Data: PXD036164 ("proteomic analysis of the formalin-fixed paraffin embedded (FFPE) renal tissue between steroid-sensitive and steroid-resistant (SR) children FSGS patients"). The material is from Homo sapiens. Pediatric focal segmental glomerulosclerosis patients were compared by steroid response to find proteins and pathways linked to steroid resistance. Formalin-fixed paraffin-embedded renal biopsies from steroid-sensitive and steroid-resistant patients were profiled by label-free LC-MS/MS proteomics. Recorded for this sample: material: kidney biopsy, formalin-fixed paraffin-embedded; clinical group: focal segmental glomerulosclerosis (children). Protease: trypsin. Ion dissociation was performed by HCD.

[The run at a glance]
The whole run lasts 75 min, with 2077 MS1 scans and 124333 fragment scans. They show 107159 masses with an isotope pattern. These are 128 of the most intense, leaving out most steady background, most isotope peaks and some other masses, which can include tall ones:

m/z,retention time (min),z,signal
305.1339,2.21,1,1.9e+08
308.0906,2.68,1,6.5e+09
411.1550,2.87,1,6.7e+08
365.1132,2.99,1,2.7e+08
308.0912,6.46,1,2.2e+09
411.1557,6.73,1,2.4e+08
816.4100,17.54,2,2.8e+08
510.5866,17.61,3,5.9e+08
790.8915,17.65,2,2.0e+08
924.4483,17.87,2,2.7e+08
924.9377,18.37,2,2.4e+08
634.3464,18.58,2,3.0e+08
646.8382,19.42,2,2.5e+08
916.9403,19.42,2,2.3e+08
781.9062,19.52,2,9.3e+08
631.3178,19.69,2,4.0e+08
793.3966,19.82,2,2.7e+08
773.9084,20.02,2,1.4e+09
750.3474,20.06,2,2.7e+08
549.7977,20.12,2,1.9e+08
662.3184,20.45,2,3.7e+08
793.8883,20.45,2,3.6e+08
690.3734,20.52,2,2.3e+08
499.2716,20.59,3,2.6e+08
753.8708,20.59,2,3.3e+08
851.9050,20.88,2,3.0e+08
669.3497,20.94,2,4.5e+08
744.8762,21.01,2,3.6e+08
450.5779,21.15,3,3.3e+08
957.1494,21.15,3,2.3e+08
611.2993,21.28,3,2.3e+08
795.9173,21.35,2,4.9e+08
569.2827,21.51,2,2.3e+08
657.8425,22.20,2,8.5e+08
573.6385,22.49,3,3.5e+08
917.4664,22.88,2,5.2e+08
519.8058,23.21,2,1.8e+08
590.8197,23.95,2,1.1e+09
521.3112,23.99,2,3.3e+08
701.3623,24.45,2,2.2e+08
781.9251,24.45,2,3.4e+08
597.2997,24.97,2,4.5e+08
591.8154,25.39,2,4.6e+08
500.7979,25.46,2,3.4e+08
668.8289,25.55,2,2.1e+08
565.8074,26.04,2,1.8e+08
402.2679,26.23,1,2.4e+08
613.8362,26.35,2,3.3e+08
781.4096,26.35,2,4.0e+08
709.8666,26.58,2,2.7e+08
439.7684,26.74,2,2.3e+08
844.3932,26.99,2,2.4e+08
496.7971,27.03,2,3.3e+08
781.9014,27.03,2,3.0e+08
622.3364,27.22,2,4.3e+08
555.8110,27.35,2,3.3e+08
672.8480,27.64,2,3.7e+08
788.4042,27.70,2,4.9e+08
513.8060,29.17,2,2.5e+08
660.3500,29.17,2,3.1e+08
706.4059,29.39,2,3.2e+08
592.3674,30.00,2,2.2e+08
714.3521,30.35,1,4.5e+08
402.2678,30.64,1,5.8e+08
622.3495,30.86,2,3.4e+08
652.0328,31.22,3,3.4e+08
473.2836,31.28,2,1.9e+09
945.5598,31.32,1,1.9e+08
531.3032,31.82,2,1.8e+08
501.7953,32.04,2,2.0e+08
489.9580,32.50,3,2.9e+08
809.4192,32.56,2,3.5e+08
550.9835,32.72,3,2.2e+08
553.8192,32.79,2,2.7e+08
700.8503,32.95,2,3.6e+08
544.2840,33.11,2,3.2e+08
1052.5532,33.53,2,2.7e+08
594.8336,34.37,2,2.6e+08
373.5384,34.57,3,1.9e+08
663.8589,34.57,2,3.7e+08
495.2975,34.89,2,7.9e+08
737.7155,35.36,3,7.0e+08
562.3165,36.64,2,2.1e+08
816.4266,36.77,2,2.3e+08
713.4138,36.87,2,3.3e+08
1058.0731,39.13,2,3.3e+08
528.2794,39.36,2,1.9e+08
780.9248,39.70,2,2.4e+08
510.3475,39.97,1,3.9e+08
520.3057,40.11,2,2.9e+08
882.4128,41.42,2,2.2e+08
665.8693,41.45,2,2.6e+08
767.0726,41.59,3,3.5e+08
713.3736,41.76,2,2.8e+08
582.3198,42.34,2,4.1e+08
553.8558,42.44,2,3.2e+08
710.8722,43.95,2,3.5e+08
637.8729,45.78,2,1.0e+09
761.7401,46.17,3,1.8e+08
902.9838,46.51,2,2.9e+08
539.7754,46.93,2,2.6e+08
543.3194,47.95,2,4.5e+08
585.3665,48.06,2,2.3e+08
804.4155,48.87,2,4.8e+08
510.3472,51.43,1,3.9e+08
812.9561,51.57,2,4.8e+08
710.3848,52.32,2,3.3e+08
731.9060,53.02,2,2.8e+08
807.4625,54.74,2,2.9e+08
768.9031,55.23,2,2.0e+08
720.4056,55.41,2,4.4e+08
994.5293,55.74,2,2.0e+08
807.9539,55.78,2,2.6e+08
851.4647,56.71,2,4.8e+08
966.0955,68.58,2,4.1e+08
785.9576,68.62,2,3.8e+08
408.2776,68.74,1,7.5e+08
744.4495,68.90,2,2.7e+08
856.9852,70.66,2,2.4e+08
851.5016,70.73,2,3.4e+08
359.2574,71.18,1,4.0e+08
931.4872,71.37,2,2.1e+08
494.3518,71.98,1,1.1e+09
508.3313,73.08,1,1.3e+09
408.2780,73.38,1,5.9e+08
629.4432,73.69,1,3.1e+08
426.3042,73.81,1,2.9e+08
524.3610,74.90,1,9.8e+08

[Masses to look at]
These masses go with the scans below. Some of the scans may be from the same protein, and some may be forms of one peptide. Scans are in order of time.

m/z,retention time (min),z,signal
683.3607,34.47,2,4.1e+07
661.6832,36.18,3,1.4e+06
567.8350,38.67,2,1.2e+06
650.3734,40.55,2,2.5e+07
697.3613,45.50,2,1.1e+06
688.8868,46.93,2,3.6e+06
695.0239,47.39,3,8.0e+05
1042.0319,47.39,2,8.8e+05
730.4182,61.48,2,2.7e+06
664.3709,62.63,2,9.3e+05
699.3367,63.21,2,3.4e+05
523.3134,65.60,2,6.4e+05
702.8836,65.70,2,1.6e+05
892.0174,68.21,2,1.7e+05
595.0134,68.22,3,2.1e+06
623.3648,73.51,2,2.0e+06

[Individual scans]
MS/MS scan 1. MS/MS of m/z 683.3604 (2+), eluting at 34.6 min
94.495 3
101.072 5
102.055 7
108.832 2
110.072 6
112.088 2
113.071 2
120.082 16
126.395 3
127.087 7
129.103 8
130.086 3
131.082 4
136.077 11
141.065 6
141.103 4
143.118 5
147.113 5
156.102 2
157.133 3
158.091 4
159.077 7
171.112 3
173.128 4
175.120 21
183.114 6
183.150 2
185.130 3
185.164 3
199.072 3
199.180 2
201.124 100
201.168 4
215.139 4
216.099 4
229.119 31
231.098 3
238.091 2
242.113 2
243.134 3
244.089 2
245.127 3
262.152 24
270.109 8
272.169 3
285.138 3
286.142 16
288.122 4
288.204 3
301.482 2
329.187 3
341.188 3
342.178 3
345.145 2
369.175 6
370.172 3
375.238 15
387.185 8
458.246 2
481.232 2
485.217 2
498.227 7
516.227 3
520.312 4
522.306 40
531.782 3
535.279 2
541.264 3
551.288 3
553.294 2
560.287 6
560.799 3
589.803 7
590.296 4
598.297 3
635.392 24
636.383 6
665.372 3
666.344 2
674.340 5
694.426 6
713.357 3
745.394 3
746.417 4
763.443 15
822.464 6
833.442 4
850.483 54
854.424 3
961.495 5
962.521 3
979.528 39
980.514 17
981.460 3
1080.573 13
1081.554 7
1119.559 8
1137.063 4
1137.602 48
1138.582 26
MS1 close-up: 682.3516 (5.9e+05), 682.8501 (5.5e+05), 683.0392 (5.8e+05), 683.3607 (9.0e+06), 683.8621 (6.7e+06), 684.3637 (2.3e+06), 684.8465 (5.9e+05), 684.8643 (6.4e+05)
Peaks accounted for: [(175.120, "y1"), (262.152, "y2"), (375.238, "y3"), (522.306, "y4"), (635.392, "y5"), (763.443, "y6"), (850.483, "y7"), (979.528, "y8"), (1080.573, "y9"), (1137.602, "y10"), (229.119, "b2"), (286.142, "b3"), (387.185, "b4"), (516.227, "b5"), (158.091, "y1-17"), (245.127, "y2-17"), (746.417, "y6-17"), (531.782, "y9-18^2"), (369.175, "b4-18"), (498.227, "b5-18"), (201.124, "a2"), (131.082, "internal GT-28"), (141.065, "internal GT-18"), (143.118, "internal LG-28"), (159.077, "internal GT"), (171.112, "internal LG"), (216.099, "internal SQ"), (231.098, "internal TE"), (270.109, "internal GTE-18"), (288.122, "internal GTE"), (345.145, "internal ESQ"), (101.072, "imm(Q)"), (102.055, "imm(E)"), (112.088, "imm(R-17)"), (120.082, "imm(F)")]
Peptide: DLGTESQIFISR, probability 0.99

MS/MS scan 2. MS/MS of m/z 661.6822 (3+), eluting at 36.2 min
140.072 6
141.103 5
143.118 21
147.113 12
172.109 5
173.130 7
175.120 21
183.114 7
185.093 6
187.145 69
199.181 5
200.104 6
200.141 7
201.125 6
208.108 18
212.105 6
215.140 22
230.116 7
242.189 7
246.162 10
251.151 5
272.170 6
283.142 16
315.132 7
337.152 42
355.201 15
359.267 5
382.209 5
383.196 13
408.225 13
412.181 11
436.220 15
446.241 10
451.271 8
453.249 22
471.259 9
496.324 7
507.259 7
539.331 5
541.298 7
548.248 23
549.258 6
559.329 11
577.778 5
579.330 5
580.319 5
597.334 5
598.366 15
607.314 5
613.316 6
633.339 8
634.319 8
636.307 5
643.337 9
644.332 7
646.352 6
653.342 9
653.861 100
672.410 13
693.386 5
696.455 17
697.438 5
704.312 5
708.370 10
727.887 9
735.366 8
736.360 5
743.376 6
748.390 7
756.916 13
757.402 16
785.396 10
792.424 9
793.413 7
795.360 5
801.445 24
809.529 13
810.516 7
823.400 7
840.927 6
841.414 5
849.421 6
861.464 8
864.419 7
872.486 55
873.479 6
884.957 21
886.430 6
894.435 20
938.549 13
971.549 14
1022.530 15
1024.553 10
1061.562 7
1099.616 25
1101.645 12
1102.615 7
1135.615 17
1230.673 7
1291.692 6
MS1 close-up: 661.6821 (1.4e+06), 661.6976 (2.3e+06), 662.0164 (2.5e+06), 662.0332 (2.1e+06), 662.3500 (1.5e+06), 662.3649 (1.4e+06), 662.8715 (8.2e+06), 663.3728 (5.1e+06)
Peaks accounted for: [(175.120, "y1"), (579.330, "y5"), (708.370, "y6"), (823.400, "y7"), (894.435, "y8"), (1022.530, "y9"), (1135.615, "y10"), (1291.692, "y12"), (646.352, "y12^2"), (727.887, "y13^2"), (785.396, "y14^2"), (849.421, "y15^2"), (884.957, "y16^2"), (215.140, "b2"), (840.927, "y15-17^2"), (187.145, "a2"), (315.132, "internal AQD")]
Peptide: TIAQDYGVLKADEGISFR, probability 0.99
Probably mixed in: QTGLAPGQEYEISLHIVK, charge 3, m/z 661.70; its peaks: y1 147.113, b2 230.116, y3 359.267, b5 471.259, y4 496.324, y7 809.529, y10 1230.673

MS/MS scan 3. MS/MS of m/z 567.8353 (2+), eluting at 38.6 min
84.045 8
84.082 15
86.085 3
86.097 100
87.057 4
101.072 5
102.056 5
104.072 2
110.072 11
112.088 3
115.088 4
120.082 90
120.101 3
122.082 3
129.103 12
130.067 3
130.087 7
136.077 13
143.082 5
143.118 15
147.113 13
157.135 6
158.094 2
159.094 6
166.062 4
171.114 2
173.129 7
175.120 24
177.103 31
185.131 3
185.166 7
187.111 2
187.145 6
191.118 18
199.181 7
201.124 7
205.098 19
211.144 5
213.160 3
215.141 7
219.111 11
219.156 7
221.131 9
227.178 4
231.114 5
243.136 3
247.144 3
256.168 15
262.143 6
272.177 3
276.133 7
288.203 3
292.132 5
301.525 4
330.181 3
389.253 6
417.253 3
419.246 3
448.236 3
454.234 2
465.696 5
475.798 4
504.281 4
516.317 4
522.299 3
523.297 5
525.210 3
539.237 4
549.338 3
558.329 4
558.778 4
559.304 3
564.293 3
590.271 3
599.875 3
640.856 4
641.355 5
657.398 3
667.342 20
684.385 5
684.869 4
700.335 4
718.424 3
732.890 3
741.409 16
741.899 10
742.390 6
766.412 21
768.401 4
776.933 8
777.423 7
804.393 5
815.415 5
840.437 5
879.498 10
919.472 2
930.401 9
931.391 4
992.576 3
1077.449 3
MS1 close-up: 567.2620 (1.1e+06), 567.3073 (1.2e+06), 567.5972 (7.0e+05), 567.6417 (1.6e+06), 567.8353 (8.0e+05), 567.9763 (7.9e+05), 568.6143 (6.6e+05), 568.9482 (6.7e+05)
Peaks accounted for: [(175.120, "y1"), (389.253, "y3"), (504.281, "y4"), (667.342, "y5"), (766.412, "y6"), (879.498, "y7"), (992.576, "y8"), (143.082, "b2"), (256.168, "b3"), (158.094, "y1-17"), (115.088, "a2"), (86.097, "imm(L/I)"), (112.088, "imm(R-17)"), (136.077, "imm(Y)")]
Peptide: AALLVYDITR, probability 0.99

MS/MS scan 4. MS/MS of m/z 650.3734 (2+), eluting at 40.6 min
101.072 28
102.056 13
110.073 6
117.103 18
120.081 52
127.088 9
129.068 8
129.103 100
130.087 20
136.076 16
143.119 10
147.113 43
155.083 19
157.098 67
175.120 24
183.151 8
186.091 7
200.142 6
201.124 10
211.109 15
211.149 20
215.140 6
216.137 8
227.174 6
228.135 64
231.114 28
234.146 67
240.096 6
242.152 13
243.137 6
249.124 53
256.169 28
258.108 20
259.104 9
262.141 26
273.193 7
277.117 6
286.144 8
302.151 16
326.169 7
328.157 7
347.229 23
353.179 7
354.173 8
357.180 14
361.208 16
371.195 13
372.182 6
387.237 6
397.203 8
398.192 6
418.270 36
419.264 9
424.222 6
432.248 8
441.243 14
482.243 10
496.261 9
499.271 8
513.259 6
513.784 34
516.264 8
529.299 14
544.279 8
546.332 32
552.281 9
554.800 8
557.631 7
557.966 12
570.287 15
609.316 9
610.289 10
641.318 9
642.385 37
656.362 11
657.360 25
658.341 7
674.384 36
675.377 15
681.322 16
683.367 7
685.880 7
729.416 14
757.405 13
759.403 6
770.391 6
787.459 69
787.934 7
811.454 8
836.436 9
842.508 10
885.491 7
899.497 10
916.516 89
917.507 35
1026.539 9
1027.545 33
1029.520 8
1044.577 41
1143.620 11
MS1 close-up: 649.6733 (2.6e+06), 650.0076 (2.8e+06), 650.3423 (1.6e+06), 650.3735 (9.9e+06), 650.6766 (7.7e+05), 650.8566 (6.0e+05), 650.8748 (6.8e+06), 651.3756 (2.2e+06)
Peaks accounted for: [(147.113, "y1"), (234.146, "y2"), (347.229, "y3"), (418.270, "y4"), (546.332, "y5"), (674.384, "y6"), (787.459, "y7"), (916.516, "y8"), (1044.577, "y9"), (1143.620, "y10"), (157.098, "b2"), (256.169, "b3"), (513.259, "b5"), (130.087, "y1-17"), (216.137, "y2-18"), (529.299, "y5-17"), (656.362, "y6-18"), (657.360, "y6-17"), (899.497, "y8-17"), (1026.539, "y9-18"), (1027.545, "y9-17"), (513.784, "y9-18^2"), (609.316, "b6-17"), (129.103, "a2"), (200.142, "internal VQ-28"), (201.124, "internal IS"), (215.140, "internal EL-28"), (228.135, "internal VQ"), (242.152, "internal LQ"), (243.137, "internal EL"), (258.108, "internal QE"), (357.180, "internal VQE"), (371.195, "internal QEL"), (441.243, "internal LQQA"), (101.072, "imm(Q)"), (102.056, "imm(E)")]
Peptide: GVVQELQQAISK, probability 0.99

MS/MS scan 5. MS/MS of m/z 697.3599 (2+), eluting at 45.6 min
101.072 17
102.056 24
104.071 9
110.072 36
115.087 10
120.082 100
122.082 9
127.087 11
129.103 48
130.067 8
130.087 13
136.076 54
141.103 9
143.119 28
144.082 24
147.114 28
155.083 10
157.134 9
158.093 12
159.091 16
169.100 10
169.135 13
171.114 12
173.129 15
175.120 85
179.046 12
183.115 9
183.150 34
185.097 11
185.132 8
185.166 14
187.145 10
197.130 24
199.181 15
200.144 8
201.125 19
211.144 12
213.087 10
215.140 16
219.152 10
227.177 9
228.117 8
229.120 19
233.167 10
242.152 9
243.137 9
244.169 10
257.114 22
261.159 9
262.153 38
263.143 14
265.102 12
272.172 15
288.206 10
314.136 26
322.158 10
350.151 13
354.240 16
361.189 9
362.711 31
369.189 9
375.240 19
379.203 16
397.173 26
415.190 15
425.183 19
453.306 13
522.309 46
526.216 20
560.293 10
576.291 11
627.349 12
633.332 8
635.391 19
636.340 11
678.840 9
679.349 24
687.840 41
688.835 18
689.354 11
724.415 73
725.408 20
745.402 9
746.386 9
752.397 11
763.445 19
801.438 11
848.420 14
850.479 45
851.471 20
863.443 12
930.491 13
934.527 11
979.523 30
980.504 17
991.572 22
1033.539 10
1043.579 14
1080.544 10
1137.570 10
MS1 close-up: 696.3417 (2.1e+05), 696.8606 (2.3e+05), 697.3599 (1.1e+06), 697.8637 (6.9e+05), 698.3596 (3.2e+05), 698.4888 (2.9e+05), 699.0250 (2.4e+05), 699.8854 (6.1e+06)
Against scan 1, the neutral mass is about 28.00 Da heavier. Recurring here: that scan's y1, y2, y3, y4, y5, y6, y7 and y8. Shifted by that mass: that scan's b2 to 257.114, b3 to 314.136, b4 to 415.190.
Peaks accounted for: [(175.120, "y1"), (262.153, "y2"), (375.240, "y3"), (522.309, "y4"), (635.391, "y5"), (763.445, "y6"), (850.479, "y7"), (979.523, "y8"), (1137.570, "y10"), (257.114, "b2"), (314.136, "b3"), (415.190, "b4"), (158.093, "y1-17"), (560.293, "y10-18^2"), (397.173, "b4-18"), (526.216, "b5-18"), (229.120, "a2"), (688.835, "parent-17^2"), (101.072, "imm(Q)"), (102.056, "imm(E)"), (120.082, "imm(F)")]
Peptide: (fo)-DLGTESQIFISR, probability 0.85

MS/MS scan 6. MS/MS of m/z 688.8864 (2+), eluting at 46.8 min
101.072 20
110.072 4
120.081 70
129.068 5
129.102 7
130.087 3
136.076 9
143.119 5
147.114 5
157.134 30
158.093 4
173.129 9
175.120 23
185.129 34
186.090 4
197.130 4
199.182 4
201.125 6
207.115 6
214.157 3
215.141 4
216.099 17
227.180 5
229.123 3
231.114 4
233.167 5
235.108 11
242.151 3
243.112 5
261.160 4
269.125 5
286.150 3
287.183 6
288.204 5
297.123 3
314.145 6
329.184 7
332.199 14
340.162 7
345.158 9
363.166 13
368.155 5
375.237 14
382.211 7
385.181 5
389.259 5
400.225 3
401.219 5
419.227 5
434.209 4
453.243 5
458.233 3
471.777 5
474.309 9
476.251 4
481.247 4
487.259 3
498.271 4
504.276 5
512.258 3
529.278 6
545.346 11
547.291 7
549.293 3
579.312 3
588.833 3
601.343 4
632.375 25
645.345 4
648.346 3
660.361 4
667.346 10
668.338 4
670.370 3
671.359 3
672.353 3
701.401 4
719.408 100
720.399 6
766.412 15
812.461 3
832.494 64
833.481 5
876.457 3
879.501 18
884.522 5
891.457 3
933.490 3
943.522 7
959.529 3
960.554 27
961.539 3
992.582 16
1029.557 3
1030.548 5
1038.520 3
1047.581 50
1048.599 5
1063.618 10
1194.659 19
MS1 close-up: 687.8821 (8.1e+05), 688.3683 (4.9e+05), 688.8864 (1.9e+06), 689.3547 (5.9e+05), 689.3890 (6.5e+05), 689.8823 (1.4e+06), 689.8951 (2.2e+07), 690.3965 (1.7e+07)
Relative to scan 3, this peptide measures about 242.10 Da heavier. Recurring here: that scan's y1, y4, y5, y6, y7 and y8. Shifted by that mass: that scan's b2 to 385.181 (b5 here), b3 to 498.271 (b6 here).
Peaks accounted for: [(175.120, "y1"), (504.276, "y4"), (667.346, "y5"), (766.412, "y6"), (879.501, "y7"), (992.582, "y8"), (1063.618, "y9"), (660.361, "y12^2"), (129.068, "b2"), (243.112, "b3"), (314.145, "b4"), (385.181, "b5"), (498.271, "b6"), (158.093, "y1-17"), (487.259, "y4-17"), (297.123, "b4-17"), (368.155, "b5-17"), (481.247, "b6-17"), (101.072, "a2"), (286.150, "a4"), (136.076, "imm(Y)")]
Peptide: GANAALLVYDITR, probability 0.99

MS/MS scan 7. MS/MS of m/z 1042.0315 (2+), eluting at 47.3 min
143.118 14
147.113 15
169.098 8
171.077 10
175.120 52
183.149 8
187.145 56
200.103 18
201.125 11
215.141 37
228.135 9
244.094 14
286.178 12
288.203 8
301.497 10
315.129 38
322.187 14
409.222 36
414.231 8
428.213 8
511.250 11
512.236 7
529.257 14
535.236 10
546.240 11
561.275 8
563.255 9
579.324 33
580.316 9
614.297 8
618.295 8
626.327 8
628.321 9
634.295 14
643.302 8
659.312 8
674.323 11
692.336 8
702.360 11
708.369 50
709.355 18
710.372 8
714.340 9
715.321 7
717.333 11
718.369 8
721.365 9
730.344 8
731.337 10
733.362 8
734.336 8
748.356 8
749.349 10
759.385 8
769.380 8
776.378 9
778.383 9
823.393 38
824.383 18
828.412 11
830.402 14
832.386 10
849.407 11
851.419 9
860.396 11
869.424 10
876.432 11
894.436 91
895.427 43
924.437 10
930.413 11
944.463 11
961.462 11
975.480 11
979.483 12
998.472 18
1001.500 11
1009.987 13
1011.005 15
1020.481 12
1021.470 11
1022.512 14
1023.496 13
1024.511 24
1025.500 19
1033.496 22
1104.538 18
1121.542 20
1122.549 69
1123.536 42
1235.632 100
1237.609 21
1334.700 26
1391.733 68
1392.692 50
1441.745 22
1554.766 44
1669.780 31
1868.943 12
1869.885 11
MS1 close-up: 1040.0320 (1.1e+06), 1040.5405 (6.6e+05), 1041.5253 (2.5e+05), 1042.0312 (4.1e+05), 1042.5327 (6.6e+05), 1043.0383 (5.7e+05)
Relative to scan 2, the neutral mass is about 100.02 Da heavier. Shared peaks include scan 2's b2, y1, y5, y6, y7 and y8. Moved by the same mass: scan 2's y9 to 1122.549, y10 to 1235.632, y12 to 1391.733.
Peaks accounted for: [(175.120, "y1"), (322.187, "y2"), (409.222, "y3"), (579.324, "y5"), (708.369, "y6"), (823.393, "y7"), (894.436, "y8"), (1122.549, "y9"), (1235.632, "y10"), (1334.700, "y11"), (1391.733, "y12"), (1554.766, "y13"), (1669.780, "y14"), (215.141, "b2"), (286.178, "b3"), (414.231, "b4"), (529.257, "b5"), (692.336, "b6"), (749.349, "b7"), (876.432, "y8-18"), (1104.538, "y9-18"), (769.380, "y13-17^2"), (511.250, "b5-18"), (512.236, "b5-17"), (674.323, "b6-18"), (731.337, "b7-18"), (830.402, "b8-18"), (944.463, "b9-17"), (187.145, "a2"), (1033.496, "parent-17^2"), (200.103, "internal AQ"), (201.125, "internal IS"), (244.094, "internal QD"), (315.129, "internal AQD"), (428.213, "internal IAQD")]
Peptide: TIAQDYGVLK(succ)ADEGISFR, probability 0.90

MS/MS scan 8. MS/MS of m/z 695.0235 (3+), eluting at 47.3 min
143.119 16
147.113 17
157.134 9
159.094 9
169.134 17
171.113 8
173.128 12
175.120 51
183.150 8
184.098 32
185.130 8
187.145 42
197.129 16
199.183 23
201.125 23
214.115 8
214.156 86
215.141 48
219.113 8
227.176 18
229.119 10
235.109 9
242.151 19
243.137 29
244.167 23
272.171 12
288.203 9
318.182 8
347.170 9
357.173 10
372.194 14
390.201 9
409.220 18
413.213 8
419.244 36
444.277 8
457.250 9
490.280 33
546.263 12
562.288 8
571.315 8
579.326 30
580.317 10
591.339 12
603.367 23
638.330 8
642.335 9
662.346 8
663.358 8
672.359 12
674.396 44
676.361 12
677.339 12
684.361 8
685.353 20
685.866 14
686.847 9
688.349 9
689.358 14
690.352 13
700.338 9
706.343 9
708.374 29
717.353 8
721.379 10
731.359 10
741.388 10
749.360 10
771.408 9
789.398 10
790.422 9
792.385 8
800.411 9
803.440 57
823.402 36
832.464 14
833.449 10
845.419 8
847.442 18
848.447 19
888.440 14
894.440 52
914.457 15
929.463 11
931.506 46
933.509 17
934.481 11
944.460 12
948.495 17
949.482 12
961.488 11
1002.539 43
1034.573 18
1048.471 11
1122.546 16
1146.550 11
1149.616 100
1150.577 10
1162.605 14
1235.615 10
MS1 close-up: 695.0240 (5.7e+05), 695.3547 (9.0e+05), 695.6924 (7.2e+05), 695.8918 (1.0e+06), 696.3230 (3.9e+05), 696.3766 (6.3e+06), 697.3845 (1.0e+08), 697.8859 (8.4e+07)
The same neutral mass as scan 7, in a different charge state and at about the same time. Recurring here: scan 7's y1, y3, y5, y6, y7, y8, y9 and y10.
Peaks accounted for: [(175.120, "y1"), (409.220, "y3"), (579.326, "y5"), (708.374, "y6"), (823.402, "y7"), (894.440, "y8"), (1122.546, "y9"), (1235.615, "y10"), (215.141, "b2"), (749.360, "b7"), (961.488, "b9"), (688.349, "b12^2"), (562.288, "y5-17"), (690.352, "y6-18"), (197.129, "b2-18"), (944.460, "b9-17"), (187.145, "a2"), (933.509, "a9"), (689.358, "parent-17^3")]
Peptide: TIAQDYGVLK(succ)ADEGISFR, probability 0.90

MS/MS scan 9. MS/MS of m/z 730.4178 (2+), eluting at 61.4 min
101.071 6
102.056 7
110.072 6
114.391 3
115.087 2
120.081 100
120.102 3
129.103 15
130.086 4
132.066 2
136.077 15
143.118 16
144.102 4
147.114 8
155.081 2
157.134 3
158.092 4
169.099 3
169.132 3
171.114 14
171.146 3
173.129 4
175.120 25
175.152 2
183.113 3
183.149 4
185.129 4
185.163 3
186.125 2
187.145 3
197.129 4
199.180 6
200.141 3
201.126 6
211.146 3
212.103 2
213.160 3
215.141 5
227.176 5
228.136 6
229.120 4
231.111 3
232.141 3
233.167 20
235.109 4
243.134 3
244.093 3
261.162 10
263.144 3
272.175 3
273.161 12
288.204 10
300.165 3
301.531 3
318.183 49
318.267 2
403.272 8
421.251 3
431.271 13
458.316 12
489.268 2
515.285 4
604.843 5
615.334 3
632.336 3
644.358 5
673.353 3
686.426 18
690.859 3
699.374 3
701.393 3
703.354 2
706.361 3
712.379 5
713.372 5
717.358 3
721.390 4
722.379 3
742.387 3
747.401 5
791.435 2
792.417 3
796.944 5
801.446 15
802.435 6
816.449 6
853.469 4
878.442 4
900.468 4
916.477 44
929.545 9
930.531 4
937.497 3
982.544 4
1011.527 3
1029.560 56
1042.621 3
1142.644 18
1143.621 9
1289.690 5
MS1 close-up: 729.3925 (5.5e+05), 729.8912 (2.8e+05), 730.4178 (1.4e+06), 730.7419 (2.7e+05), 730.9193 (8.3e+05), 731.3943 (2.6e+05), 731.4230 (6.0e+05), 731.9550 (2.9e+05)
Peaks accounted for: [(175.120, "y1"), (288.204, "y2"), (458.316, "y4"), (686.426, "y5"), (801.446, "y6"), (916.477, "y7"), (1029.560, "y8"), (515.285, "y8^2"), (1142.644, "y9"), (171.114, "b2"), (318.183, "b3"), (431.271, "b4"), (158.092, "y1-17"), (143.118, "a2"), (403.272, "a4"), (199.180, "internal II-28"), (201.126, "internal ID-28"), (227.176, "internal II"), (229.120, "internal ID"), (233.167, "internal LF-28"), (261.162, "internal LF"), (120.081, "imm(F)")]
Peptide: GLFIIDDK(succ)GILR, probability 0.90

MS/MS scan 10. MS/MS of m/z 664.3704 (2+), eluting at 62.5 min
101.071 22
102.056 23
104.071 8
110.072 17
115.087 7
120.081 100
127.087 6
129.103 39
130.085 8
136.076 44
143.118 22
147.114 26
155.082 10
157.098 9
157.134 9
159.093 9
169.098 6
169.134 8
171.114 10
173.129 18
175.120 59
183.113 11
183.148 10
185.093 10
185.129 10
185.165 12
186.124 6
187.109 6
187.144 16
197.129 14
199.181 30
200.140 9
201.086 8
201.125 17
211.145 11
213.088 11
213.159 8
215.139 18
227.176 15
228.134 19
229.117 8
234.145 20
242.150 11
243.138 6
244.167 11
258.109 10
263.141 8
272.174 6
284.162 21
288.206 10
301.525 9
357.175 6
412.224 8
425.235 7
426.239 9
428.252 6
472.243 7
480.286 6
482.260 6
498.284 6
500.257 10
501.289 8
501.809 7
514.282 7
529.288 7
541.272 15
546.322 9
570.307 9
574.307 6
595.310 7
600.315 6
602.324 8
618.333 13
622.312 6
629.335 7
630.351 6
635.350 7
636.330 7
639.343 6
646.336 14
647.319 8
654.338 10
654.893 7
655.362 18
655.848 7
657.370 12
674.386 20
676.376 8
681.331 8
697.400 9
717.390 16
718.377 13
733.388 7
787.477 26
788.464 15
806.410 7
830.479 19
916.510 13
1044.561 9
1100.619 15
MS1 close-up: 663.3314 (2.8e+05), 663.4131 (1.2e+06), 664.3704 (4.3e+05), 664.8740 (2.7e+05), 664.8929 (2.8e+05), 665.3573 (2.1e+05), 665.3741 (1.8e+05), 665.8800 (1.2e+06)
Compared with scan 4, the neutral mass is about 27.99 Da heavier. Recurring here: scan 4's y1, y2, y5, y6, y7, y8 and y9. Shifted by that mass: scan 4's b2 to 185.093, b3 to 284.162.
Peaks accounted for: [(147.114, "y1"), (234.145, "y2"), (546.322, "y5"), (674.386, "y6"), (787.477, "y7"), (916.510, "y8"), (1044.561, "y9"), (185.093, "b2"), (284.162, "b3"), (412.224, "b4"), (541.272, "b5"), (654.338, "b6"), (129.103, "y1-18"), (130.085, "y1-17"), (529.288, "y5-17"), (514.282, "y9-17^2"), (636.330, "b6-18"), (157.098, "a2"), (655.362, "parent-18^2"), (655.848, "parent-17^2"), (101.071, "imm(Q)"), (102.056, "imm(E)")]
Peptide: (fo)-GVVQELQQAISK, probability 0.85

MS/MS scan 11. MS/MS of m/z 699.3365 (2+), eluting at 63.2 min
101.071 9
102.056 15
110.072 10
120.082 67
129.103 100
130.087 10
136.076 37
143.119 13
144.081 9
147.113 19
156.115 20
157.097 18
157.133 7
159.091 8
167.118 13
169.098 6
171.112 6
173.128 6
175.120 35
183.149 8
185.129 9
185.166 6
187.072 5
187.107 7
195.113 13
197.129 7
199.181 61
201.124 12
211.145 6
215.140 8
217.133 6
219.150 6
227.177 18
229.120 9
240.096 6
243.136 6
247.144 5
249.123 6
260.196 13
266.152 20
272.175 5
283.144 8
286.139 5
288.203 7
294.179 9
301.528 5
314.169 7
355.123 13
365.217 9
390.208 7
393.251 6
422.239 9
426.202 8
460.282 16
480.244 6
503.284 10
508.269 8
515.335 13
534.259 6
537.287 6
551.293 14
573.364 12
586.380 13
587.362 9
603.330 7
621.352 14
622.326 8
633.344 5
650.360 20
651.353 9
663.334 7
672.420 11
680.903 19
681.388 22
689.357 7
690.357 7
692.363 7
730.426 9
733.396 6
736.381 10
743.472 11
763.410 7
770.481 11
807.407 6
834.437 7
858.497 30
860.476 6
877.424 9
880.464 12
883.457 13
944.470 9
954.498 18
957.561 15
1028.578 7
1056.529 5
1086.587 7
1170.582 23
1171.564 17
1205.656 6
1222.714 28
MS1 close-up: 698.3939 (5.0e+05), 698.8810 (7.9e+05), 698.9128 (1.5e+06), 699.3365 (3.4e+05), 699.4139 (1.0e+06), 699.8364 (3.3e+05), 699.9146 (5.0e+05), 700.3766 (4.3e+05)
Peaks accounted for: [(175.120, "y1"), (390.208, "y3"), (503.284, "y4"), (650.360, "y5"), (944.470, "y7"), (240.096, "b2"), (355.123, "b3"), (633.344, "y5-17"), (733.396, "y6-64"), (880.464, "y7-64"), (101.071, "imm(Q)"), (120.082, "imm(F)")]
Peptide: (pyro)-QQDVFM(ox)FLTNR, probability 0.90

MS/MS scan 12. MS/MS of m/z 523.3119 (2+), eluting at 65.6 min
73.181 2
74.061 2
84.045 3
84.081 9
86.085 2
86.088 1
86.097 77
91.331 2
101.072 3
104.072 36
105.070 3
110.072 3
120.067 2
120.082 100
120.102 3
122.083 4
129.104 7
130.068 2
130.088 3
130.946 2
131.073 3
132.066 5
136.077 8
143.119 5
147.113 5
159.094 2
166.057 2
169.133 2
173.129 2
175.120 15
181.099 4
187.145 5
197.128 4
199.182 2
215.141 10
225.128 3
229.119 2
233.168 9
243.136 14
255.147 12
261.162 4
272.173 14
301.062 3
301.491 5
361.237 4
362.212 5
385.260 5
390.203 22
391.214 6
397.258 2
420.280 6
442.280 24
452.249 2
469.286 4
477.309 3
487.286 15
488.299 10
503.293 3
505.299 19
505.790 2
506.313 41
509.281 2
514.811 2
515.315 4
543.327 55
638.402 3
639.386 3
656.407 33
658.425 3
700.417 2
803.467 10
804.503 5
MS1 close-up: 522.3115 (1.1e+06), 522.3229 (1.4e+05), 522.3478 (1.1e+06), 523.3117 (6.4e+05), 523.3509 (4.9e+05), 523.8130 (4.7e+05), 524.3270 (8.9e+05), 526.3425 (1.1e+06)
Peaks accounted for: [(175.120, "y1"), (272.173, "y2"), (385.260, "y3"), (442.280, "y4"), (543.327, "y5"), (656.407, "y6"), (803.467, "y7"), (243.136, "b2"), (390.203, "b3"), (503.293, "b4"), (255.147, "y2-17"), (638.402, "y6-18"), (639.386, "y6-17"), (215.141, "a2"), (362.212, "a3"), (233.168, "internal LF-28"), (261.162, "internal LF"), (74.061, "imm(T)"), (86.097, "imm(L/I)"), (120.082, "imm(F)")]
Peptide: (fo)-TLFITGLPR, probability 0.90

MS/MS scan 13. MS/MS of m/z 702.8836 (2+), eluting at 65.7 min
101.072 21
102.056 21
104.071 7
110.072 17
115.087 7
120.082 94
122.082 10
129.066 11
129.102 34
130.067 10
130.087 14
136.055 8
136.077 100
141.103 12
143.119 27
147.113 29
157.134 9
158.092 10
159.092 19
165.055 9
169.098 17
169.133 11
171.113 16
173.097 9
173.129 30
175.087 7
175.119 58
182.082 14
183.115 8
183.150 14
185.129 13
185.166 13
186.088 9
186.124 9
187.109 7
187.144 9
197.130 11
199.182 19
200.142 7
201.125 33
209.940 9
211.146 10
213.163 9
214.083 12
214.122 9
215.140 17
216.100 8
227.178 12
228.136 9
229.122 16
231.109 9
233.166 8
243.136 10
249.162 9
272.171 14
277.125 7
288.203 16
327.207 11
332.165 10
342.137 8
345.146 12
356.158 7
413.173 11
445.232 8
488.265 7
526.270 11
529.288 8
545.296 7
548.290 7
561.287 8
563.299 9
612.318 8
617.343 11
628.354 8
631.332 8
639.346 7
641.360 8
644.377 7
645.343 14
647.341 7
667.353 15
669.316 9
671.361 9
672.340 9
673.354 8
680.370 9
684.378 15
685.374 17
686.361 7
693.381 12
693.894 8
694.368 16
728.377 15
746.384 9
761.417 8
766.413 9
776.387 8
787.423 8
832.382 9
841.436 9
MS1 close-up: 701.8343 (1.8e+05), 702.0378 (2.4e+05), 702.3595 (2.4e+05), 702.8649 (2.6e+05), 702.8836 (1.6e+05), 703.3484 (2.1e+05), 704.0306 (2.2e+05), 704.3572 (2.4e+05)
Peaks accounted for: [(175.119, "y1"), (667.353, "y5"), (766.413, "y6"), (342.137, "b4"), (413.173, "b5"), (526.270, "b6"), (639.346, "b7"), (158.092, "y1-17"), (129.066, "a2"), (694.368, "parent-17^2"), (136.077, "imm(Y)")]
Peptide: (fo)-GANAALLVYDITR, probability 0.25

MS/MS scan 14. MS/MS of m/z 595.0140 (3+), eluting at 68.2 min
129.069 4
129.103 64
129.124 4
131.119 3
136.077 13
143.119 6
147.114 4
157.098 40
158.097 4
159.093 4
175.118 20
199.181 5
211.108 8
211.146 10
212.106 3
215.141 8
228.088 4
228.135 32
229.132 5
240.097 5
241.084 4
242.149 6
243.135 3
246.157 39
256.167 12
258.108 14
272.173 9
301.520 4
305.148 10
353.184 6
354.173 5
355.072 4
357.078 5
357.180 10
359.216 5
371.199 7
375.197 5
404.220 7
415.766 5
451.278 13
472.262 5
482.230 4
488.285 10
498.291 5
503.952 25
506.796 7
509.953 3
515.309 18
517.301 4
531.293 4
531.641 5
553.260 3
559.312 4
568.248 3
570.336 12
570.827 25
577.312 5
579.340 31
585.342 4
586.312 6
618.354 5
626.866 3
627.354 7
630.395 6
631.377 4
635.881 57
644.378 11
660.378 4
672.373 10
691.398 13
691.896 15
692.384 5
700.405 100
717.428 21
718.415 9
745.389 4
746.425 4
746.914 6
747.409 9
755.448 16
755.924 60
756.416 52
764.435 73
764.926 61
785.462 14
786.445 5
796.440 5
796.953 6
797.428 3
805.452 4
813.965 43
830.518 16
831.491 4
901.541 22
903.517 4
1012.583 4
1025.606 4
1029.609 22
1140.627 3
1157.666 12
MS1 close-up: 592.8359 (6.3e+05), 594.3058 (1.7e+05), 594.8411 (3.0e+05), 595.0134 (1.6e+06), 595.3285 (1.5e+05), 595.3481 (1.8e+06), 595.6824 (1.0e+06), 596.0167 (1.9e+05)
Compared with scan 4, the neutral mass is about 483.29 Da heavier. Recurring here: that scan's b2 and b3. Shifted by that mass: that scan's y1 to 630.395 (y5 here), y2 to 717.428 (y6 here), y3 to 830.518 (y7 here), y4 to 901.541 (y8 here), y5 to 1029.609 (y9 here).
Peaks accounted for: [(175.118, "y1"), (246.157, "y2"), (375.197, "y3"), (488.285, "y4"), (630.395, "y5"), (717.428, "y6"), (359.216, "y6^2"), (830.518, "y7"), (415.766, "y7^2"), (901.541, "y8"), (451.278, "y8^2"), (1029.609, "y9"), (515.309, "y9^2"), (1157.666, "y10"), (579.340, "y10^2"), (635.881, "y11^2"), (700.405, "y12^2"), (764.435, "y13^2"), (509.953, "y13^3"), (813.965, "y14^2"), (157.098, "b2"), (256.167, "b3"), (229.132, "y2-17"), (1012.583, "y9-17"), (506.796, "y9-17^2"), (1140.627, "y10-17"), (570.336, "y10-18^2"), (570.827, "y10-17^2"), (691.398, "y12-18^2"), (691.896, "y12-17^2"), (755.924, "y13-17^2"), (805.452, "y14-17^2"), (796.440, "b15-17^2"), (129.103, "a2"), (215.141, "internal EL-28"), (228.135, "internal VQ"), (240.097, "internal QE-18"), (242.149, "internal LQ"), (243.135, "internal EL"), (258.108, "internal QE"), (357.180, "internal VQE")]
Peptide: GVVQELQQAISK(me)LEAR, probability 0.90

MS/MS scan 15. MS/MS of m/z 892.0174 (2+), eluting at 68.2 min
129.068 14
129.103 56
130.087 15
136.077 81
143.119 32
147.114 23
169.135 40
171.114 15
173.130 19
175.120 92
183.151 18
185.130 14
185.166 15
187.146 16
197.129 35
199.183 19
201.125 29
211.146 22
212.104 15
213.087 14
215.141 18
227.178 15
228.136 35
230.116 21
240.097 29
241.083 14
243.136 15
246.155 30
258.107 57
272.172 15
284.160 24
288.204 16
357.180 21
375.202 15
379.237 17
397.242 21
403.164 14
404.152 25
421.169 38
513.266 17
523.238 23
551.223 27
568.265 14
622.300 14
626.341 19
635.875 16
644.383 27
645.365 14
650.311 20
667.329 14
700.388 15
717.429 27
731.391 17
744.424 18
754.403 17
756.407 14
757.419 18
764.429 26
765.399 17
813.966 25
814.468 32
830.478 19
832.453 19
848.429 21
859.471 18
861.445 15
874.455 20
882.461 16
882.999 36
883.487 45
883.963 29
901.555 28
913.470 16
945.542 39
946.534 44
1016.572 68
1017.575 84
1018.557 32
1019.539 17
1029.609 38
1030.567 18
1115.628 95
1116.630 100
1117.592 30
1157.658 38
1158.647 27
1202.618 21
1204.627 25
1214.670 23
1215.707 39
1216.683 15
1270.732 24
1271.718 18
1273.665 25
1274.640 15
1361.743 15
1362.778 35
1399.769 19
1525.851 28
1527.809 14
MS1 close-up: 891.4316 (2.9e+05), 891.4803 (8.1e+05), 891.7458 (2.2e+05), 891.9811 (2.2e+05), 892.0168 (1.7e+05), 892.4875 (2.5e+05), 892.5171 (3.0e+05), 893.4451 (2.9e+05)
Same neutral mass as scan 14, in a different charge state and at about the same time. Recurring here: that scan's y6, y8, y9, y10, y11^2, y12^2, y13^2 and y14^2.
Peaks accounted for: [(175.120, "y1"), (246.155, "y2"), (375.202, "y3"), (717.429, "y6"), (901.555, "y8"), (1029.609, "y9"), (1157.658, "y10"), (1270.732, "y11"), (635.875, "y11^2"), (1399.769, "y12"), (700.388, "y12^2"), (764.429, "y13^2"), (813.966, "y14^2"), (513.266, "b5"), (626.341, "b6"), (754.403, "b7"), (882.461, "b8"), (129.103, "a2"), (882.999, "parent-18^2"), (883.487, "parent-17^2"), (814.468, "y14^2 13C")]
Peptide: GVVQELQQAISK(me)LEAR, probability 0.80

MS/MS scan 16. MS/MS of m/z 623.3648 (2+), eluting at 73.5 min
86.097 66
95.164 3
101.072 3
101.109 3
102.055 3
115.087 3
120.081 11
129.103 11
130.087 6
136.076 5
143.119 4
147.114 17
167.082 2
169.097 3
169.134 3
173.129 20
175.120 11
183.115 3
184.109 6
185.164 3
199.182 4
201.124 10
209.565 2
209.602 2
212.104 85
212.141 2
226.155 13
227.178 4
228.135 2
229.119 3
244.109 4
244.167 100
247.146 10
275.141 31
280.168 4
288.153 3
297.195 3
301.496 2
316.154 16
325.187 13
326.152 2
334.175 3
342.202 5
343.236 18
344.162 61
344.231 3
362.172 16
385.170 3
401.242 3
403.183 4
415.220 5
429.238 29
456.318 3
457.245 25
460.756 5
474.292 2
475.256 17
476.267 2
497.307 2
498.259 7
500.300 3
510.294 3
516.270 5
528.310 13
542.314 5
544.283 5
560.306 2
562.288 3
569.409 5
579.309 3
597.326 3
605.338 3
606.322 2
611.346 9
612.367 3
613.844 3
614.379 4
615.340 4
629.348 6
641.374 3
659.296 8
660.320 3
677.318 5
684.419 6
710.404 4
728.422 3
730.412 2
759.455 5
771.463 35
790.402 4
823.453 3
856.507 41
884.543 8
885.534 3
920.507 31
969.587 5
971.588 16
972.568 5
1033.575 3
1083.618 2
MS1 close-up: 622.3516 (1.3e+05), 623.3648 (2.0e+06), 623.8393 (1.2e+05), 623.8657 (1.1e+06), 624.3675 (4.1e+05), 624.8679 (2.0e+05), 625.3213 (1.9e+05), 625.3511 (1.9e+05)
Peaks accounted for: [(147.114, "y1"), (244.167, "y2"), (343.236, "y3"), (456.318, "y4"), (569.409, "y5"), (771.463, "y7"), (884.543, "y8"), (971.588, "y9"), (275.141, "b2"), (362.172, "b3"), (475.256, "b4"), (562.288, "b5"), (677.318, "b6"), (790.402, "b7"), (129.103, "y1-18"), (130.087, "y1-17"), (226.155, "y2-18"), (344.162, "b3-18"), (457.245, "b4-18"), (544.283, "b5-18"), (247.146, "a2"), (334.175, "a3"), (173.129, "internal SI-28"), (183.115, "internal SI-18"), (199.182, "internal LL-28"), (201.124, "internal SI"), (227.178, "internal LL"), (229.119, "internal DL"), (316.154, "internal ISD"), (342.202, "internal DLL"), (403.183, "internal SISD"), (429.238, "internal ISDL"), (86.097, "imm(L/I)"), (101.109, "imm(K)"), (120.081, "imm(F)")]
Peptide: (fo)-FVSISDLLVPK, probability 0.90

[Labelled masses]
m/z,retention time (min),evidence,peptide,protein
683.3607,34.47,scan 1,DLGTESQIFISR,GDI2
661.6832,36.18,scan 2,TIAQDYGVLKADEGISFR,PRDX1
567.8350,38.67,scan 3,AALLVYDITR,RAB17
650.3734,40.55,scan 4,GVVQELQQAISK,EEF1D
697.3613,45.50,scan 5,(fo)-DLGTESQIFISR,GDI2
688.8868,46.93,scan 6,GANAALLVYDITR,RAB17
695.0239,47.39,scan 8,TIAQDYGVLK(succ)ADEGISFR,PRDX1
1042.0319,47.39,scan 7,TIAQDYGVLK(succ)ADEGISFR,PRDX1
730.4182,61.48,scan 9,GLFIIDDK(succ)GILR,PRDX1 (or a close relative)
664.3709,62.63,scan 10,(fo)-GVVQELQQAISK,EEF1D
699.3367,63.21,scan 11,(pyro)-QQDVFM(ox)FLTNR,PLOD1
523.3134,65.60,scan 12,(fo)-TLFITGLPR,TMEM63A
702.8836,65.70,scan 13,(fo)-GANAALLVYDITR (only a guess),"RAB17, if the peptide is right"
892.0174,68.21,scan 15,GVVQELQQAISK(me)LEAR (uncertain),"EEF1D, if the peptide is right"
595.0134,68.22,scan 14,GVVQELQQAISK(me)LEAR,EEF1D
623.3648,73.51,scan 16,(fo)-FVSISDLLVPK,GDI2

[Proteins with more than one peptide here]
- Scans 1, 5 and 16: 2 peptides of Rab GDP dissociation inhibitor beta (GDI2, P50395). These scans cover residues 380-402 of its 445 residues.
- Scans 2, 7, 8 and 9: 2 peptides of Peroxiredoxin-1 (PRDX1, Q06830). These scans cover residues 111-140 of its 199 residues. 1 of the peptides could also come from a close relative.
- Scans 3 and 6: 2 peptides of Ras-related protein Rab-17 (RAB17, Q9H0T7). These scans cover residues 90-102 of its 212 residues. Scan 13 may belong here too.
- Scans 4, 10 and 14: 2 peptides of Elongation factor 1-delta (EEF1D, P29692). These scans cover residues 96-111 of its 281 residues. Scan 15 may belong here too.